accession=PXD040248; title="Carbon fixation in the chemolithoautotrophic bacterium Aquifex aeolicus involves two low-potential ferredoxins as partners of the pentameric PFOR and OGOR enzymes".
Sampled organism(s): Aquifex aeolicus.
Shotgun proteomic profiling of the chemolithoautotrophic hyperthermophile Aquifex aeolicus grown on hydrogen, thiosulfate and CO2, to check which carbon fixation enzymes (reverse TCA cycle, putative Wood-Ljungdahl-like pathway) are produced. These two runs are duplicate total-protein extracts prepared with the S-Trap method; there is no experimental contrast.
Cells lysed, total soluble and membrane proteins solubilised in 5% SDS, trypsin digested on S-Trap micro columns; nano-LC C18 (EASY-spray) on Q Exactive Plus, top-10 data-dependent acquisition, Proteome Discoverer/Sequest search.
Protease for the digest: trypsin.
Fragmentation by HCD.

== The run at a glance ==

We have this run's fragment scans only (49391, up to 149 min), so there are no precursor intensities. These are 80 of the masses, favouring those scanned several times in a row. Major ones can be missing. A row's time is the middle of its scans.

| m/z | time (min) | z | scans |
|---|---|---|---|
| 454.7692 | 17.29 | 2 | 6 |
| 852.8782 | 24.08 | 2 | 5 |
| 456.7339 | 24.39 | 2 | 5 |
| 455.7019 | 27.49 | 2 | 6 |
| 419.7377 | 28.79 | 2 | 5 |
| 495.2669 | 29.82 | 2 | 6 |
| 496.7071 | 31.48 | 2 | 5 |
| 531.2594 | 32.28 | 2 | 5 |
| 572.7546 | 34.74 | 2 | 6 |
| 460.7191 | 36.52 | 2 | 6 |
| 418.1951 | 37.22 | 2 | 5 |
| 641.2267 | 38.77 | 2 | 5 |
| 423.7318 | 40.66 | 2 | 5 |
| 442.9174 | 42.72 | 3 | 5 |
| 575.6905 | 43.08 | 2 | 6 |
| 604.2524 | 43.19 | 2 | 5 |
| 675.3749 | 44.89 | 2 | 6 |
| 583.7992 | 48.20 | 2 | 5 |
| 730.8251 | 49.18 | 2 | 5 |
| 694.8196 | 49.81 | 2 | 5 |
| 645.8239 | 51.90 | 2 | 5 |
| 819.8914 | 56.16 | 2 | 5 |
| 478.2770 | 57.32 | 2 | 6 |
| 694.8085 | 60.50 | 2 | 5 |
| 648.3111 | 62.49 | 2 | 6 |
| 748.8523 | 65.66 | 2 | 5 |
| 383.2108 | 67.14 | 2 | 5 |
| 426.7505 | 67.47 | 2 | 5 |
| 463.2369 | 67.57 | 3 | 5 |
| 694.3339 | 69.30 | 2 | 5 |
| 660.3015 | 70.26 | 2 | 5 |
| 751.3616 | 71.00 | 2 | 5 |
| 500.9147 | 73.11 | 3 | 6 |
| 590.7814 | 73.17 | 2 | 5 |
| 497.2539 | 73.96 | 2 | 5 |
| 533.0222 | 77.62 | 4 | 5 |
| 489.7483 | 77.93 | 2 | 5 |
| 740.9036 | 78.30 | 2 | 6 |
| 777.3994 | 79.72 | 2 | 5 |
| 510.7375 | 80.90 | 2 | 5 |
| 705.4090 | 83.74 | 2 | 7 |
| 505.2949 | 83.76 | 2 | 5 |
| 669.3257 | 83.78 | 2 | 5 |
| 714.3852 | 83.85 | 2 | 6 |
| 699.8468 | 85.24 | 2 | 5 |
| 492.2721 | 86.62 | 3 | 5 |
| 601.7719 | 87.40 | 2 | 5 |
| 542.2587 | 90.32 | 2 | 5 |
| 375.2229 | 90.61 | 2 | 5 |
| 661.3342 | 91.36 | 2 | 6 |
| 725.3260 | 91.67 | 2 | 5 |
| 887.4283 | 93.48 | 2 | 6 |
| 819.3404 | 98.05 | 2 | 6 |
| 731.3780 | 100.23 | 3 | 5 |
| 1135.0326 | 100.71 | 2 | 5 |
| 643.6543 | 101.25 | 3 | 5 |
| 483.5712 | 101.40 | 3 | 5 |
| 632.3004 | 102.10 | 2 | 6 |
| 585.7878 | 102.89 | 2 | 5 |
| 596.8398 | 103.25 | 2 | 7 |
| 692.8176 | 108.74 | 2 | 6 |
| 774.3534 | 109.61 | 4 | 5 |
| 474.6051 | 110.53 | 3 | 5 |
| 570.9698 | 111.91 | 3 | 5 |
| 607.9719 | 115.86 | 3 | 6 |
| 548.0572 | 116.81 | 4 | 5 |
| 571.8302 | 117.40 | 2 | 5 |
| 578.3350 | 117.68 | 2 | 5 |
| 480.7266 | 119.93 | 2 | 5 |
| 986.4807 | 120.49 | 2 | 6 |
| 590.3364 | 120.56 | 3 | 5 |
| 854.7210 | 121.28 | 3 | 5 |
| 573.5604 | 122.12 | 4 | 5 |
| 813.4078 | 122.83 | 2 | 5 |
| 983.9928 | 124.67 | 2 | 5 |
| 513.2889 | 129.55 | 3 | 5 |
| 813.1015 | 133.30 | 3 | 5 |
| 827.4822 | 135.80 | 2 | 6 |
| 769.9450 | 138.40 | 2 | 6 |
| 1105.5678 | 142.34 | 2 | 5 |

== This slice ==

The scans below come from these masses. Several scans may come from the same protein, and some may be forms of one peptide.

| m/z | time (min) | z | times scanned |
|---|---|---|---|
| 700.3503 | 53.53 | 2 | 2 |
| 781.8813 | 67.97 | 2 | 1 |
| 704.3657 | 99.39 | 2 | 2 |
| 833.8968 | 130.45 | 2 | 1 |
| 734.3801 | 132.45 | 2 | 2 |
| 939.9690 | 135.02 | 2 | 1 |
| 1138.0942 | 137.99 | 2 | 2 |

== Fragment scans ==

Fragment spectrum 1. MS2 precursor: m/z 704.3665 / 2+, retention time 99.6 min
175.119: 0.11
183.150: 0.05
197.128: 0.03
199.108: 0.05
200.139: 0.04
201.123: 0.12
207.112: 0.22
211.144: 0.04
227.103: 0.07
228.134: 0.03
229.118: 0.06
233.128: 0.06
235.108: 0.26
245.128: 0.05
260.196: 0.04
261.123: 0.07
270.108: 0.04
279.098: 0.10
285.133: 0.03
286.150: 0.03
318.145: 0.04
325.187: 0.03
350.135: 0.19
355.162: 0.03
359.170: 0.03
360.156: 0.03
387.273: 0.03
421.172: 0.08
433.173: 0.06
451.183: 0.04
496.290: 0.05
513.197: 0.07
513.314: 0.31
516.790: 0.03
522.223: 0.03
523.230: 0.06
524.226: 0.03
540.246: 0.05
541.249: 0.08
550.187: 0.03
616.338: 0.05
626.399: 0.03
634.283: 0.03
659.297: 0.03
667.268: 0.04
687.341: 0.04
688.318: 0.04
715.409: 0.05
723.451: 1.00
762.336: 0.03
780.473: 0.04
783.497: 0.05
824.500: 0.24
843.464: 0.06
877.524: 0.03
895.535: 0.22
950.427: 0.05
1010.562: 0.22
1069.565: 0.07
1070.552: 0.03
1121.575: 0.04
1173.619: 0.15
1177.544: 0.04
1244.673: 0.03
Proposed sequence: YAYDATPIPIQR, confident
Source protein: D-lactate dehydrogenase (dld1, O67645)
Fragment annotation:
175.119: 0.11 "y1"
183.150: 0.05 "internal PI-28"
197.128: 0.03 "unassigned"
199.108: 0.05 "internal TP"
200.139: 0.04 "unassigned"
201.123: 0.12 "unassigned"
207.112: 0.22 "a2"
211.144: 0.04 "internal PI"
227.103: 0.07 "unassigned"
228.134: 0.03 "unassigned"
229.118: 0.06 "unassigned"
233.128: 0.06 "unassigned"
235.108: 0.26 "b2"
245.128: 0.05 "unassigned"
260.196: 0.04 "unassigned"
261.123: 0.07 "unassigned"
270.108: 0.04 "unassigned"
279.098: 0.10 "internal YD"
285.133: 0.03 "unassigned"
286.150: 0.03 "y2-17"
318.145: 0.04 "unassigned"
325.187: 0.03 "unassigned"
350.135: 0.19 "internal AYD"
355.162: 0.03 "unassigned"
359.170: 0.03 "unassigned"
360.156: 0.03 "unassigned"
387.273: 0.03 "unassigned"
421.172: 0.08 "internal AYDA"
433.173: 0.06 "unassigned"
451.183: 0.04 "internal YDAT"
496.290: 0.05 "y4-17"
513.197: 0.07 "b4"
513.314: 0.31 "y4"
516.790: 0.03 "unassigned"
522.223: 0.03 "unassigned"
523.230: 0.06 "unassigned"
524.226: 0.03 "unassigned"
540.246: 0.05 "unassigned"
541.249: 0.08 "unassigned"
550.187: 0.03 "unassigned"
616.338: 0.05 "unassigned"
626.399: 0.03 "y5"
634.283: 0.03 "unassigned"
659.297: 0.03 "unassigned"
667.268: 0.04 "b6-18"
687.341: 0.04 "unassigned"
688.318: 0.04 "unassigned"
715.409: 0.05 "unassigned"
723.451: 1.00 "y6"
762.336: 0.03 "unassigned"
780.473: 0.04 "unassigned"
783.497: 0.05 "unassigned"
824.500: 0.24 "y7"
843.464: 0.06 "unassigned"
877.524: 0.03 "y8-18"
895.535: 0.22 "y8"
950.427: 0.05 "unassigned"
1010.562: 0.22 "y9"
1069.565: 0.07 "unassigned"
1070.552: 0.03 "unassigned"
1121.575: 0.04 "unassigned"
1173.619: 0.15 "y10"
1177.544: 0.04 "unassigned"
1244.673: 0.03 "y11"

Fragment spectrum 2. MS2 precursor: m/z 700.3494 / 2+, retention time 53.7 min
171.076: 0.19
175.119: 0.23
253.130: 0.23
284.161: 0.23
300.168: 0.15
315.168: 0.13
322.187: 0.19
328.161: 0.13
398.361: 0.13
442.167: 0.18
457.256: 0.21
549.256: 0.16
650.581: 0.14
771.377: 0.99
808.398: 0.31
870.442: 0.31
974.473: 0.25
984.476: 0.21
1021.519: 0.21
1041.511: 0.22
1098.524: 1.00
Proposed sequence: STIGGNVAENAGGPR, confident
Source protein: D-lactate dehydrogenase (dld1, O67645)
Fragment annotation:
171.076: 0.19 "b2-18"
175.119: 0.23 "y1"
253.130: 0.23 "unassigned"
284.161: 0.23 "b3-18"
300.168: 0.15 "unassigned"
315.168: 0.13 "unassigned"
322.187: 0.19 "unassigned"
328.161: 0.13 "internal GGNV"
398.361: 0.13 "unassigned"
442.167: 0.18 "unassigned"
457.256: 0.21 "y5"
549.256: 0.16 "unassigned"
650.581: 0.14 "unassigned"
771.377: 0.99 "y8"
808.398: 0.31 "unassigned"
870.442: 0.31 "y9"
974.473: 0.25 "unassigned"
984.476: 0.21 "y10"
1021.519: 0.21 "unassigned"
1041.511: 0.22 "y11"
1098.524: 1.00 "y12"

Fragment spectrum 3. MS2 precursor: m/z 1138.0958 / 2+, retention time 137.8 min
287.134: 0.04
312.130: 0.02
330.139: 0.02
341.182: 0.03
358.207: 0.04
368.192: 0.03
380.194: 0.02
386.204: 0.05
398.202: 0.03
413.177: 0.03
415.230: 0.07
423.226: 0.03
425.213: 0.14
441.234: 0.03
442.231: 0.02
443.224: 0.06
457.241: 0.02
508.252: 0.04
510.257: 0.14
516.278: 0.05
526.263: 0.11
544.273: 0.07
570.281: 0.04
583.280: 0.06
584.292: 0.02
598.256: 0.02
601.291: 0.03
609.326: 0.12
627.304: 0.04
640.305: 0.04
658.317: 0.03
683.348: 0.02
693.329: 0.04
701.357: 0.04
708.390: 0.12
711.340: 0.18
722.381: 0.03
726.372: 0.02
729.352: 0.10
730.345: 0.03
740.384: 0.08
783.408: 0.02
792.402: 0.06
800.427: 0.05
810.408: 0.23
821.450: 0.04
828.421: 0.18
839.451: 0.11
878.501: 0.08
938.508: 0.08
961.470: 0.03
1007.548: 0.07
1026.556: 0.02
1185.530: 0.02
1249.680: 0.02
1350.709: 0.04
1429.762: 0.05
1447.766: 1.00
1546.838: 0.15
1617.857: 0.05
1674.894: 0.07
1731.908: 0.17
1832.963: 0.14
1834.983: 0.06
Proposed sequence: GAGSGLTGGAVPTIEEGIVVSFEK, confident
Source protein: D-lactate dehydrogenase (dld1, O67645)
Fragment annotation:
287.134: 0.04 "internal TGGA"
312.130: 0.02 "b5-18"
330.139: 0.02 "b5"
341.182: 0.03 "unassigned"
358.207: 0.04 "unassigned"
368.192: 0.03 "unassigned"
380.194: 0.02 "unassigned"
386.204: 0.05 "unassigned"
398.202: 0.03 "unassigned"
413.177: 0.03 "unassigned"
415.230: 0.07 "a6"
423.226: 0.03 "y3"
425.213: 0.14 "b6-18"
441.234: 0.03 "internal PTIE"
442.231: 0.02 "unassigned"
443.224: 0.06 "b6"
457.241: 0.02 "unassigned"
508.252: 0.04 "unassigned"
510.257: 0.14 "y4"
516.278: 0.05 "a7"
526.263: 0.11 "b7-18"
544.273: 0.07 "b7"
570.281: 0.04 "unassigned"
583.280: 0.06 "b8-18"
584.292: 0.02 "unassigned"
598.256: 0.02 "unassigned"
601.291: 0.03 "b8"
609.326: 0.12 "y5"
627.304: 0.04 "unassigned"
640.305: 0.04 "b9-18"
658.317: 0.03 "b9"
683.348: 0.02 "unassigned"
693.329: 0.04 "unassigned"
701.357: 0.04 "a10"
708.390: 0.12 "y6"
711.340: 0.18 "b10-18"
722.381: 0.03 "unassigned"
726.372: 0.02 "unassigned"
729.352: 0.10 "b10"
730.345: 0.03 "unassigned"
740.384: 0.08 "unassigned"
783.408: 0.02 "unassigned"
792.402: 0.06 "unassigned"
800.427: 0.05 "y15-18(2+)"
810.408: 0.23 "b11-18"
821.450: 0.04 "unassigned"
828.421: 0.18 "b11"
839.451: 0.11 "unassigned"
878.501: 0.08 "y8"
938.508: 0.08 "unassigned"
961.470: 0.03 "unassigned"
1007.548: 0.07 "y9"
1026.556: 0.02 "unassigned"
1185.530: 0.02 "unassigned"
1249.680: 0.02 "y11"
1350.709: 0.04 "y12"
1429.762: 0.05 "y13-18"
1447.766: 1.00 "y13"
1546.838: 0.15 "y14"
1617.857: 0.05 "y15"
1674.894: 0.07 "y16"
1731.908: 0.17 "y17"
1832.963: 0.14 "y18"
1834.983: 0.06 "b21-18"

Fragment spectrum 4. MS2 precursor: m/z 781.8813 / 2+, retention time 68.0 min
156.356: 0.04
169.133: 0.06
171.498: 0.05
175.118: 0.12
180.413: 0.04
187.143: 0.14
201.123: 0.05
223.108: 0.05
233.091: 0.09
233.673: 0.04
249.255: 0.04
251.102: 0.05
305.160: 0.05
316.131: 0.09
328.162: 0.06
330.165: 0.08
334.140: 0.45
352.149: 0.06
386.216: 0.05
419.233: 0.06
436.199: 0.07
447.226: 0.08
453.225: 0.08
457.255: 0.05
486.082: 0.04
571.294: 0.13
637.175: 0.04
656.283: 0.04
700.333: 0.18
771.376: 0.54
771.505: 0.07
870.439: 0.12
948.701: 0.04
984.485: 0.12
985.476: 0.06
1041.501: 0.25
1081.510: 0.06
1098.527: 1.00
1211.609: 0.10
Against scan 2, this peptide measures about 163.06 Da heavier. The peaks in common include that scan's y1, y5, y8, y9, y10, y11 and y12.
Proposed sequence: YSTIGGNVAENAGGPR, confident
Source protein: D-lactate dehydrogenase (dld1, O67645)
Fragment annotation:
156.356: 0.04 "unassigned"
169.133: 0.06 "unassigned"
171.498: 0.05 "unassigned"
175.118: 0.12 "y1"
180.413: 0.04 "unassigned"
187.143: 0.14 "unassigned"
201.123: 0.05 "unassigned"
223.108: 0.05 "a2"
233.091: 0.09 "b2-18"
233.673: 0.04 "unassigned"
249.255: 0.04 "unassigned"
251.102: 0.05 "b2"
305.160: 0.05 "unassigned"
316.131: 0.09 "unassigned"
328.162: 0.06 "internal GGNV"
330.165: 0.08 "unassigned"
334.140: 0.45 "b3-18"
352.149: 0.06 "b3"
386.216: 0.05 "y4"
419.233: 0.06 "unassigned"
436.199: 0.07 "unassigned"
447.226: 0.08 "b4-18"
453.225: 0.08 "unassigned"
457.255: 0.05 "y5"
486.082: 0.04 "unassigned"
571.294: 0.13 "y6"
637.175: 0.04 "unassigned"
656.283: 0.04 "unassigned"
700.333: 0.18 "y7"
771.376: 0.54 "y8"
771.505: 0.07 "unassigned"
870.439: 0.12 "y9"
948.701: 0.04 "unassigned"
984.485: 0.12 "y10"
985.476: 0.06 "unassigned"
1041.501: 0.25 "y11"
1081.510: 0.06 "y12-17"
1098.527: 1.00 "y12"
1211.609: 0.10 "y13"

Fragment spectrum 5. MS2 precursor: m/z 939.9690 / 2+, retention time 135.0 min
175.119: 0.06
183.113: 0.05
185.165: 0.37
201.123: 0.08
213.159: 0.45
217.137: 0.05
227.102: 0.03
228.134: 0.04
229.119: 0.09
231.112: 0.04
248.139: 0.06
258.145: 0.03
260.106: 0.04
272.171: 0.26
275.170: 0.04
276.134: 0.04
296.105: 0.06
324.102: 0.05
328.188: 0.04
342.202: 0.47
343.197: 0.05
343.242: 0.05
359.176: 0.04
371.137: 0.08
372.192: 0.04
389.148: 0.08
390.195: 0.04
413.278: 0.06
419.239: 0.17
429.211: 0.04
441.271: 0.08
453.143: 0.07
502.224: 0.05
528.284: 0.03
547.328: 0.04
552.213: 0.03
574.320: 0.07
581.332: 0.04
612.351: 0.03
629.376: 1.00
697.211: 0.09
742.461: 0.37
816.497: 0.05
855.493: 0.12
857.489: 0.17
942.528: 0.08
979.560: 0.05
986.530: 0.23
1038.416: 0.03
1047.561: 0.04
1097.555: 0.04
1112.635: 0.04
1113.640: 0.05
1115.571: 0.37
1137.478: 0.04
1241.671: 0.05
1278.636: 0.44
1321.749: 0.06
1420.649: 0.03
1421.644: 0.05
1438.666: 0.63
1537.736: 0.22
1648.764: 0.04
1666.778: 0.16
Proposed sequence: LVEVC(+57.02)YEEDIPIFPR, confident
Source protein: D-lactate dehydrogenase (dld1, O67645)
Fragment annotation:
175.119: 0.06 "y1"
183.113: 0.05 "unassigned"
185.165: 0.37 "a2"
201.123: 0.08 "internal VE-28"
213.159: 0.45 "b2"
217.137: 0.05 "unassigned"
227.102: 0.03 "unassigned"
228.134: 0.04 "unassigned"
229.119: 0.09 "internal VE"
231.112: 0.04 "unassigned"
248.139: 0.06 "unassigned"
258.145: 0.03 "unassigned"
260.106: 0.04 "internal VC(+57.02)"
272.171: 0.26 "y2"
275.170: 0.04 "unassigned"
276.134: 0.04 "unassigned"
296.105: 0.06 "internal C(+57.02)Y-28"
324.102: 0.05 "internal C(+57.02)Y"
328.188: 0.04 "internal VEV"
342.202: 0.47 "b3"
343.197: 0.05 "unassigned"
343.242: 0.05 "unassigned"
359.176: 0.04 "unassigned"
371.137: 0.08 "internal EVC(+57.02)-18"
372.192: 0.04 "unassigned"
389.148: 0.08 "internal EVC(+57.02)"
390.195: 0.04 "unassigned"
413.278: 0.06 "a4"
419.239: 0.17 "y3"
429.211: 0.04 "unassigned"
441.271: 0.08 "b4"
453.143: 0.07 "internal C(+57.02)YE"
502.224: 0.05 "unassigned"
528.284: 0.03 "unassigned"
547.328: 0.04 "unassigned"
552.213: 0.03 "internal EVC(+57.02)Y"
574.320: 0.07 "unassigned"
581.332: 0.04 "unassigned"
612.351: 0.03 "y5-17"
629.376: 1.00 "y5"
697.211: 0.09 "unassigned"
742.461: 0.37 "y6"
816.497: 0.05 "unassigned"
855.493: 0.12 "unassigned"
857.489: 0.17 "y7"
942.528: 0.08 "unassigned"
979.560: 0.05 "unassigned"
986.530: 0.23 "y8"
1038.416: 0.03 "unassigned"
1047.561: 0.04 "unassigned"
1097.555: 0.04 "y9-18"
1112.635: 0.04 "unassigned"
1113.640: 0.05 "unassigned"
1115.571: 0.37 "y9"
1137.478: 0.04 "b9"
1241.671: 0.05 "unassigned"
1278.636: 0.44 "y10"
1321.749: 0.06 "unassigned"
1420.649: 0.03 "y11-18"
1421.644: 0.05 "y11-17"
1438.666: 0.63 "y11"
1537.736: 0.22 "y12"
1648.764: 0.04 "y13-18"
1666.778: 0.16 "y13"
Likely interfering peptide: QFLGVMEKPEVDSIEGLSPAIAIDQK, charge 3, m/z 938.83; its peaks: 275.170 y2; 276.134 b2; 390.195 y3; 574.320 y5; 855.493 y8; 942.528 y9; 1112.635 y11; 1241.671 y12

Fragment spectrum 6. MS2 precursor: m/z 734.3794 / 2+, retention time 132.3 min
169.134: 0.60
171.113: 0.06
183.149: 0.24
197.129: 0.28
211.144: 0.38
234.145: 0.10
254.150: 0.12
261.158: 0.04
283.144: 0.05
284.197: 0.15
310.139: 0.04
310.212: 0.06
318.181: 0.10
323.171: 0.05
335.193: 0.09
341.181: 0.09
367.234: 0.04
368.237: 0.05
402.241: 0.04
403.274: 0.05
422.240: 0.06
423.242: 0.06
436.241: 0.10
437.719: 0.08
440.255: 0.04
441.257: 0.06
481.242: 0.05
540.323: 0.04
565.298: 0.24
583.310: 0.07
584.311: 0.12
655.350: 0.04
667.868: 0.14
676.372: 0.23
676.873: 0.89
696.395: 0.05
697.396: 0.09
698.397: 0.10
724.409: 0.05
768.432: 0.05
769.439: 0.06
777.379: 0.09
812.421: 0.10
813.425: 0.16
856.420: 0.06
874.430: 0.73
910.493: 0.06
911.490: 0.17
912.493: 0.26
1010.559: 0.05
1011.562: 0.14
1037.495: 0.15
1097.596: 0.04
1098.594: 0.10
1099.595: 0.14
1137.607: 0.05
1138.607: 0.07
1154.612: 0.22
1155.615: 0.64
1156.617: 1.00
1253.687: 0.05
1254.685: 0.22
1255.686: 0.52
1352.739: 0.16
Proposed sequence: LGLFYPPDPSSFK, probable
Source protein: D-lactate dehydrogenase (dld1, O67645)
Fragment annotation:
169.134: 0.60 "unassigned"
171.113: 0.06 "b2"
183.149: 0.24 "unassigned"
197.129: 0.28 "unassigned"
211.144: 0.38 "unassigned"
234.145: 0.10 "unassigned"
254.150: 0.12 "unassigned"
261.158: 0.04 "unassigned"
283.144: 0.05 "unassigned"
284.197: 0.15 "b3"
310.139: 0.04 "unassigned"
310.212: 0.06 "unassigned"
318.181: 0.10 "unassigned"
323.171: 0.05 "unassigned"
335.193: 0.09 "unassigned"
341.181: 0.09 "unassigned"
367.234: 0.04 "unassigned"
368.237: 0.05 "unassigned"
402.241: 0.04 "unassigned"
403.274: 0.05 "unassigned"
422.240: 0.06 "unassigned"
423.242: 0.06 "unassigned"
436.241: 0.10 "unassigned"
437.719: 0.08 "y8(2+)"
440.255: 0.04 "unassigned"
441.257: 0.06 "unassigned"
481.242: 0.05 "unassigned"
540.323: 0.04 "unassigned"
565.298: 0.24 "y5"
583.310: 0.07 "unassigned"
584.311: 0.12 "unassigned"
655.350: 0.04 "unassigned"
667.868: 0.14 "unassigned"
676.372: 0.23 "unassigned"
676.873: 0.89 "unassigned"
696.395: 0.05 "unassigned"
697.396: 0.09 "unassigned"
698.397: 0.10 "unassigned"
724.409: 0.05 "unassigned"
768.432: 0.05 "unassigned"
769.439: 0.06 "unassigned"
777.379: 0.09 "y7"
812.421: 0.10 "unassigned"
813.425: 0.16 "unassigned"
856.420: 0.06 "y8-18"
874.430: 0.73 "y8"
910.493: 0.06 "unassigned"
911.490: 0.17 "unassigned"
912.493: 0.26 "unassigned"
1010.559: 0.05 "unassigned"
1011.562: 0.14 "unassigned"
1037.495: 0.15 "y9"
1097.596: 0.04 "unassigned"
1098.594: 0.10 "unassigned"
1099.595: 0.14 "unassigned"
1137.607: 0.05 "unassigned"
1138.607: 0.07 "unassigned"
1154.612: 0.22 "unassigned"
1155.615: 0.64 "unassigned"
1156.617: 1.00 "unassigned"
1253.687: 0.05 "unassigned"
1254.685: 0.22 "unassigned"
1255.686: 0.52 "unassigned"
1352.739: 0.16 "unassigned"

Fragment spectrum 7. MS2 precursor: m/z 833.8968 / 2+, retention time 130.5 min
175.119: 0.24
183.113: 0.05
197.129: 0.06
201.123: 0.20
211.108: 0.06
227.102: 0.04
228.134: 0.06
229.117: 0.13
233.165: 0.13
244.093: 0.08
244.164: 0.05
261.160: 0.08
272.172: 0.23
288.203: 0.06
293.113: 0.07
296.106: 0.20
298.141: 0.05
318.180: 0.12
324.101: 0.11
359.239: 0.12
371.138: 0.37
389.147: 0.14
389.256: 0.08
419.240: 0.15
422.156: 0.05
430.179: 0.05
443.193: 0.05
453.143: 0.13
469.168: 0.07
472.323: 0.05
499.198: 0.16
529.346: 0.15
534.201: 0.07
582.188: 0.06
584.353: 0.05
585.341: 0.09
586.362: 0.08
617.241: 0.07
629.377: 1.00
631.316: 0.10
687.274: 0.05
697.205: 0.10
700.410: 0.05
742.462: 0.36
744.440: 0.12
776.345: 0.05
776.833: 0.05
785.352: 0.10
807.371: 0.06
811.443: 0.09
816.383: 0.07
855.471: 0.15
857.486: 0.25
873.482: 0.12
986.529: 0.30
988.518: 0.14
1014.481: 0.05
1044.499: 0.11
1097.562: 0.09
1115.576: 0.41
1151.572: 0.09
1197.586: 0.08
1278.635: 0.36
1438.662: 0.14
Against scan 5, this peptide measures about 212.14 Da lighter. Recurring here: that scan's y3, y5, y6, y7, y8, y9, y10 and y11.
Proposed sequence: EVC(+57.02)YEEDIPIFPR, confident
Source protein: D-lactate dehydrogenase (dld1, O67645)
Fragment annotation:
175.119: 0.24 "y1"
183.113: 0.05 "unassigned"
197.129: 0.06 "unassigned"
201.123: 0.20 "a2"
211.108: 0.06 "b2-18"
227.102: 0.04 "unassigned"
228.134: 0.06 "unassigned"
229.117: 0.13 "b2"
233.165: 0.13 "internal IF-28"
244.093: 0.08 "unassigned"
244.164: 0.05 "unassigned"
261.160: 0.08 "internal IF"
272.172: 0.23 "y2"
288.203: 0.06 "unassigned"
293.113: 0.07 "internal YE"
296.106: 0.20 "internal C(+57.02)Y-28"
298.141: 0.05 "unassigned"
318.180: 0.12 "unassigned"
324.101: 0.11 "internal C(+57.02)Y"
359.239: 0.12 "unassigned"
371.138: 0.37 "b3-18"
389.147: 0.14 "b3"
389.256: 0.08 "unassigned"
419.240: 0.15 "y3"
422.156: 0.05 "internal YEE"
430.179: 0.05 "unassigned"
443.193: 0.05 "unassigned"
453.143: 0.13 "internal C(+57.02)YE"
469.168: 0.07 "unassigned"
472.323: 0.05 "unassigned"
499.198: 0.16 "unassigned"
529.346: 0.15 "unassigned"
534.201: 0.07 "b4-18"
582.188: 0.06 "internal C(+57.02)YEE"
584.353: 0.05 "unassigned"
585.341: 0.09 "unassigned"
586.362: 0.08 "unassigned"
617.241: 0.07 "unassigned"
629.377: 1.00 "y5"
631.316: 0.10 "y10-17(2+)"
687.274: 0.05 "unassigned"
697.205: 0.10 "unassigned"
700.410: 0.05 "unassigned"
742.462: 0.36 "y6"
744.440: 0.12 "unassigned"
776.345: 0.05 "unassigned"
776.833: 0.05 "unassigned"
785.352: 0.10 "unassigned"
807.371: 0.06 "unassigned"
811.443: 0.09 "unassigned"
816.383: 0.07 "unassigned"
855.471: 0.15 "unassigned"
857.486: 0.25 "y7"
873.482: 0.12 "unassigned"
986.529: 0.30 "y8"
988.518: 0.14 "unassigned"
1014.481: 0.05 "unassigned"
1044.499: 0.11 "unassigned"
1097.562: 0.09 "y9-18"
1115.576: 0.41 "y9"
1151.572: 0.09 "unassigned"
1197.586: 0.08 "unassigned"
1278.635: 0.36 "y10"
1438.662: 0.14 "y11"

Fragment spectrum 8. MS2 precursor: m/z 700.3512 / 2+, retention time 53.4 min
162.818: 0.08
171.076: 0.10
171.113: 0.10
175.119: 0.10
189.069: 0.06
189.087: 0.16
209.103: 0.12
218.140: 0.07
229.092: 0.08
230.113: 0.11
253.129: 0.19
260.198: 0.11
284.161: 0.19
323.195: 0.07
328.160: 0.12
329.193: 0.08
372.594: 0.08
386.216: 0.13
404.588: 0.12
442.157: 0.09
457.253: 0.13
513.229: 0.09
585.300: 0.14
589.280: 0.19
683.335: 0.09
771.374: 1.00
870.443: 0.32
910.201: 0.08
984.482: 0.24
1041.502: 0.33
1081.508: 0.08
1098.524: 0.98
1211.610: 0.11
Same precursor as scan 2 and at about the same time. The peaks in common include that scan's y1, y5, y8, y9, y10, y11 and y12.
Proposed sequence: STIGGNVAENAGGPR, confident
Source protein: D-lactate dehydrogenase (dld1, O67645)
Fragment annotation:
162.818: 0.08 "unassigned"
171.076: 0.10 "b2-18"
171.113: 0.10 "internal IG"
175.119: 0.10 "y1"
189.069: 0.06 "unassigned"
189.087: 0.16 "b2"
209.103: 0.12 "unassigned"
218.140: 0.07 "unassigned"
229.092: 0.08 "internal GGN"
230.113: 0.11 "unassigned"
253.129: 0.19 "unassigned"
260.198: 0.11 "unassigned"
284.161: 0.19 "b3-18"
323.195: 0.07 "unassigned"
328.160: 0.12 "internal GGNV"
329.193: 0.08 "y3"
372.594: 0.08 "unassigned"
386.216: 0.13 "y4"
404.588: 0.12 "unassigned"
442.157: 0.09 "unassigned"
457.253: 0.13 "y5"
513.229: 0.09 "b6-17"
585.300: 0.14 "unassigned"
589.280: 0.19 "unassigned"
683.335: 0.09 "b8-17"
771.374: 1.00 "y8"
870.443: 0.32 "y9"
910.201: 0.08 "unassigned"
984.482: 0.24 "y10"
1041.502: 0.33 "y11"
1081.508: 0.08 "y12-17"
1098.524: 0.98 "y12"
1211.610: 0.11 "y13"

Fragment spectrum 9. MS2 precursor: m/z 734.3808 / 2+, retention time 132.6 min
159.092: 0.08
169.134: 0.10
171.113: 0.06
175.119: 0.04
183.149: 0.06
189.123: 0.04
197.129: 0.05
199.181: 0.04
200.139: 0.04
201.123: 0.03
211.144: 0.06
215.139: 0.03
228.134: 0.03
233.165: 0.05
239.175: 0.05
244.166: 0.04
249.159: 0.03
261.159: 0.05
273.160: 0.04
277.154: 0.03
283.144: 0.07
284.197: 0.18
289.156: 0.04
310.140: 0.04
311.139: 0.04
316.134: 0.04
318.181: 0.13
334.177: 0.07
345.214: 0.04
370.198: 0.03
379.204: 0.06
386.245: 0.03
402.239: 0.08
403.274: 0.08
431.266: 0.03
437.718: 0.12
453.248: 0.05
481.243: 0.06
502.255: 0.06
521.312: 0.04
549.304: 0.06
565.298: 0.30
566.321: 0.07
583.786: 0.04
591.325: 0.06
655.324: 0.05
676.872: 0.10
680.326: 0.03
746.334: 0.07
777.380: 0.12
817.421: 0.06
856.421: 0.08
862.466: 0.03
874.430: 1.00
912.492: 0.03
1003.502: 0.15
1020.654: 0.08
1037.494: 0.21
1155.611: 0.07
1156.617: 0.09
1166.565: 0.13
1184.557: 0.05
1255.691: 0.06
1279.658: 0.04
The same precursor as scan 6 and at about the same time. Shared peaks include scan 6's b2, b3, y5, y7, y8, y8(2+) and y9.
Proposed sequence: LGLFYPPDPSSFK, confident
Source protein: D-lactate dehydrogenase (dld1, O67645)
Fragment annotation:
159.092: 0.08 "unassigned"
169.134: 0.10 "unassigned"
171.113: 0.06 "b2"
175.119: 0.04 "unassigned"
183.149: 0.06 "unassigned"
189.123: 0.04 "unassigned"
197.129: 0.05 "unassigned"
199.181: 0.04 "unassigned"
200.139: 0.04 "unassigned"
201.123: 0.03 "unassigned"
211.144: 0.06 "unassigned"
215.139: 0.03 "unassigned"
228.134: 0.03 "unassigned"
233.165: 0.05 "internal LF-28"
239.175: 0.05 "unassigned"
244.166: 0.04 "unassigned"
249.159: 0.03 "unassigned"
261.159: 0.05 "internal LF"
273.160: 0.04 "unassigned"
277.154: 0.03 "y2-17"
283.144: 0.07 "internal FY-28"
284.197: 0.18 "b3"
289.156: 0.04 "unassigned"
310.140: 0.04 "internal PPD"
311.139: 0.04 "internal FY"
316.134: 0.04 "unassigned"
318.181: 0.13 "internal GLF"
334.177: 0.07 "unassigned"
345.214: 0.04 "unassigned"
370.198: 0.03 "unassigned"
379.204: 0.06 "unassigned"
386.245: 0.03 "unassigned"
402.239: 0.08 "unassigned"
403.274: 0.08 "unassigned"
431.266: 0.03 "b4"
437.718: 0.12 "y8(2+)"
453.248: 0.05 "unassigned"
481.243: 0.06 "internal GLFY"
502.255: 0.06 "unassigned"
521.312: 0.04 "unassigned"
549.304: 0.06 "unassigned"
565.298: 0.30 "y5"
566.321: 0.07 "unassigned"
583.786: 0.04 "unassigned"
591.325: 0.06 "unassigned"
655.324: 0.05 "unassigned"
676.872: 0.10 "unassigned"
680.326: 0.03 "y6"
746.334: 0.07 "unassigned"
777.380: 0.12 "y7"
817.421: 0.06 "unassigned"
856.421: 0.08 "y8-18"
862.466: 0.03 "unassigned"
874.430: 1.00 "y8"
912.492: 0.03 "unassigned"
1003.502: 0.15 "unassigned"
1020.654: 0.08 "unassigned"
1037.494: 0.21 "y9"
1155.611: 0.07 "unassigned"
1156.617: 0.09 "unassigned"
1166.565: 0.13 "unassigned"
1184.557: 0.05 "y10"
1255.691: 0.06 "unassigned"
1279.658: 0.04 "unassigned"

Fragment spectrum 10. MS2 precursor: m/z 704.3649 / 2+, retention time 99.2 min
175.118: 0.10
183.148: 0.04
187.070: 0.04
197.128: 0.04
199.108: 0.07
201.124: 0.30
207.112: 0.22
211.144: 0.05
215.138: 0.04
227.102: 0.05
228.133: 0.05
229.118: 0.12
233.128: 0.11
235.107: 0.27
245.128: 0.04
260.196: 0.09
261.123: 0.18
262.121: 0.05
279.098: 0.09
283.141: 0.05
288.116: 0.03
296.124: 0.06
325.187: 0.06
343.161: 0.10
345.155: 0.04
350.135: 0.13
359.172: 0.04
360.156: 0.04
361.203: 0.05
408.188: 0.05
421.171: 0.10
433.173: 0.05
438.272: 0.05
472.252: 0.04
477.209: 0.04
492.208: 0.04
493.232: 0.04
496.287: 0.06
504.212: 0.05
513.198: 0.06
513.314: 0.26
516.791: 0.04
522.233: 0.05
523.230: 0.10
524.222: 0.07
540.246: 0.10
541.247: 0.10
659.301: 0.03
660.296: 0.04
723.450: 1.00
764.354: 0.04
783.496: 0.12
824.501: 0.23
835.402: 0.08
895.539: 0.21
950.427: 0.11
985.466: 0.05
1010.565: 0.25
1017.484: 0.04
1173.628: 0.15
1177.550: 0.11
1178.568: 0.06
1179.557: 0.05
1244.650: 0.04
The same precursor as scan 1 and at about the same time. Recurring here: scan 1's y1, y4, y6, y7, y8, y9, y10 and y11.
Proposed sequence: YAYDATPIPIQR, confident
Source protein: D-lactate dehydrogenase (dld1, O67645)
Fragment annotation:
175.118: 0.10 "y1"
183.148: 0.04 "internal PI-28"
187.070: 0.04 "internal DA"
197.128: 0.04 "unassigned"
199.108: 0.07 "internal TP"
201.124: 0.30 "unassigned"
207.112: 0.22 "a2"
211.144: 0.05 "internal PI"
215.138: 0.04 "unassigned"
227.102: 0.05 "unassigned"
228.133: 0.05 "unassigned"
229.118: 0.12 "unassigned"
233.128: 0.11 "unassigned"
235.107: 0.27 "b2"
245.128: 0.04 "unassigned"
260.196: 0.09 "unassigned"
261.123: 0.18 "unassigned"
262.121: 0.05 "unassigned"
279.098: 0.09 "internal YD"
283.141: 0.05 "unassigned"
288.116: 0.03 "internal DAT"
296.124: 0.06 "unassigned"
325.187: 0.06 "unassigned"
343.161: 0.10 "unassigned"
345.155: 0.04 "unassigned"
350.135: 0.13 "internal AYD"
359.172: 0.04 "unassigned"
360.156: 0.04 "unassigned"
361.203: 0.05 "unassigned"
408.188: 0.05 "unassigned"
421.171: 0.10 "internal AYDA"
433.173: 0.05 "unassigned"
438.272: 0.05 "unassigned"
472.252: 0.04 "unassigned"
477.209: 0.04 "unassigned"
492.208: 0.04 "unassigned"
493.232: 0.04 "unassigned"
496.287: 0.06 "y4-17"
504.212: 0.05 "unassigned"
513.198: 0.06 "b4"
513.314: 0.26 "y4"
516.791: 0.04 "unassigned"
522.233: 0.05 "unassigned"
523.230: 0.10 "unassigned"
524.222: 0.07 "unassigned"
540.246: 0.10 "unassigned"
541.247: 0.10 "unassigned"
659.301: 0.03 "unassigned"
660.296: 0.04 "unassigned"
723.450: 1.00 "y6"
764.354: 0.04 "unassigned"
783.496: 0.12 "unassigned"
824.501: 0.23 "y7"
835.402: 0.08 "unassigned"
895.539: 0.21 "y8"
950.427: 0.11 "unassigned"
985.466: 0.05 "unassigned"
1010.565: 0.25 "y9"
1017.484: 0.04 "unassigned"
1173.628: 0.15 "y10"
1177.550: 0.11 "unassigned"
1178.568: 0.06 "unassigned"
1179.557: 0.05 "unassigned"
1244.650: 0.04 "y11"

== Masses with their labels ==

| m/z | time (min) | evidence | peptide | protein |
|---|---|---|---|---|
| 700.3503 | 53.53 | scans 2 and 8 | STIGGNVAENAGGPR | dld1 |
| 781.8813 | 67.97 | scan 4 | YSTIGGNVAENAGGPR | dld1 |
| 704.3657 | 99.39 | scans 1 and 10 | YAYDATPIPIQR | dld1 |
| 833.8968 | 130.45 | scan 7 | EVC(+57.02)YEEDIPIFPR | dld1 |
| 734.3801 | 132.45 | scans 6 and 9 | LGLFYPPDPSSFK | dld1 |
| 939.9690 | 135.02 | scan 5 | LVEVC(+57.02)YEEDIPIFPR | dld1 |
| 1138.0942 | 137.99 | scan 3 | GAGSGLTGGAVPTIEEGIVVSFEK | dld1 |

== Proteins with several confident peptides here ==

- Scans 1, 2, 3, 4, 5, 6, 7, 8, 9 and 10: 7 peptides of D-lactate dehydrogenase (dld1, O67645). These scans cover residues 50-61, 79-117 and 148-176 of its 482 residues.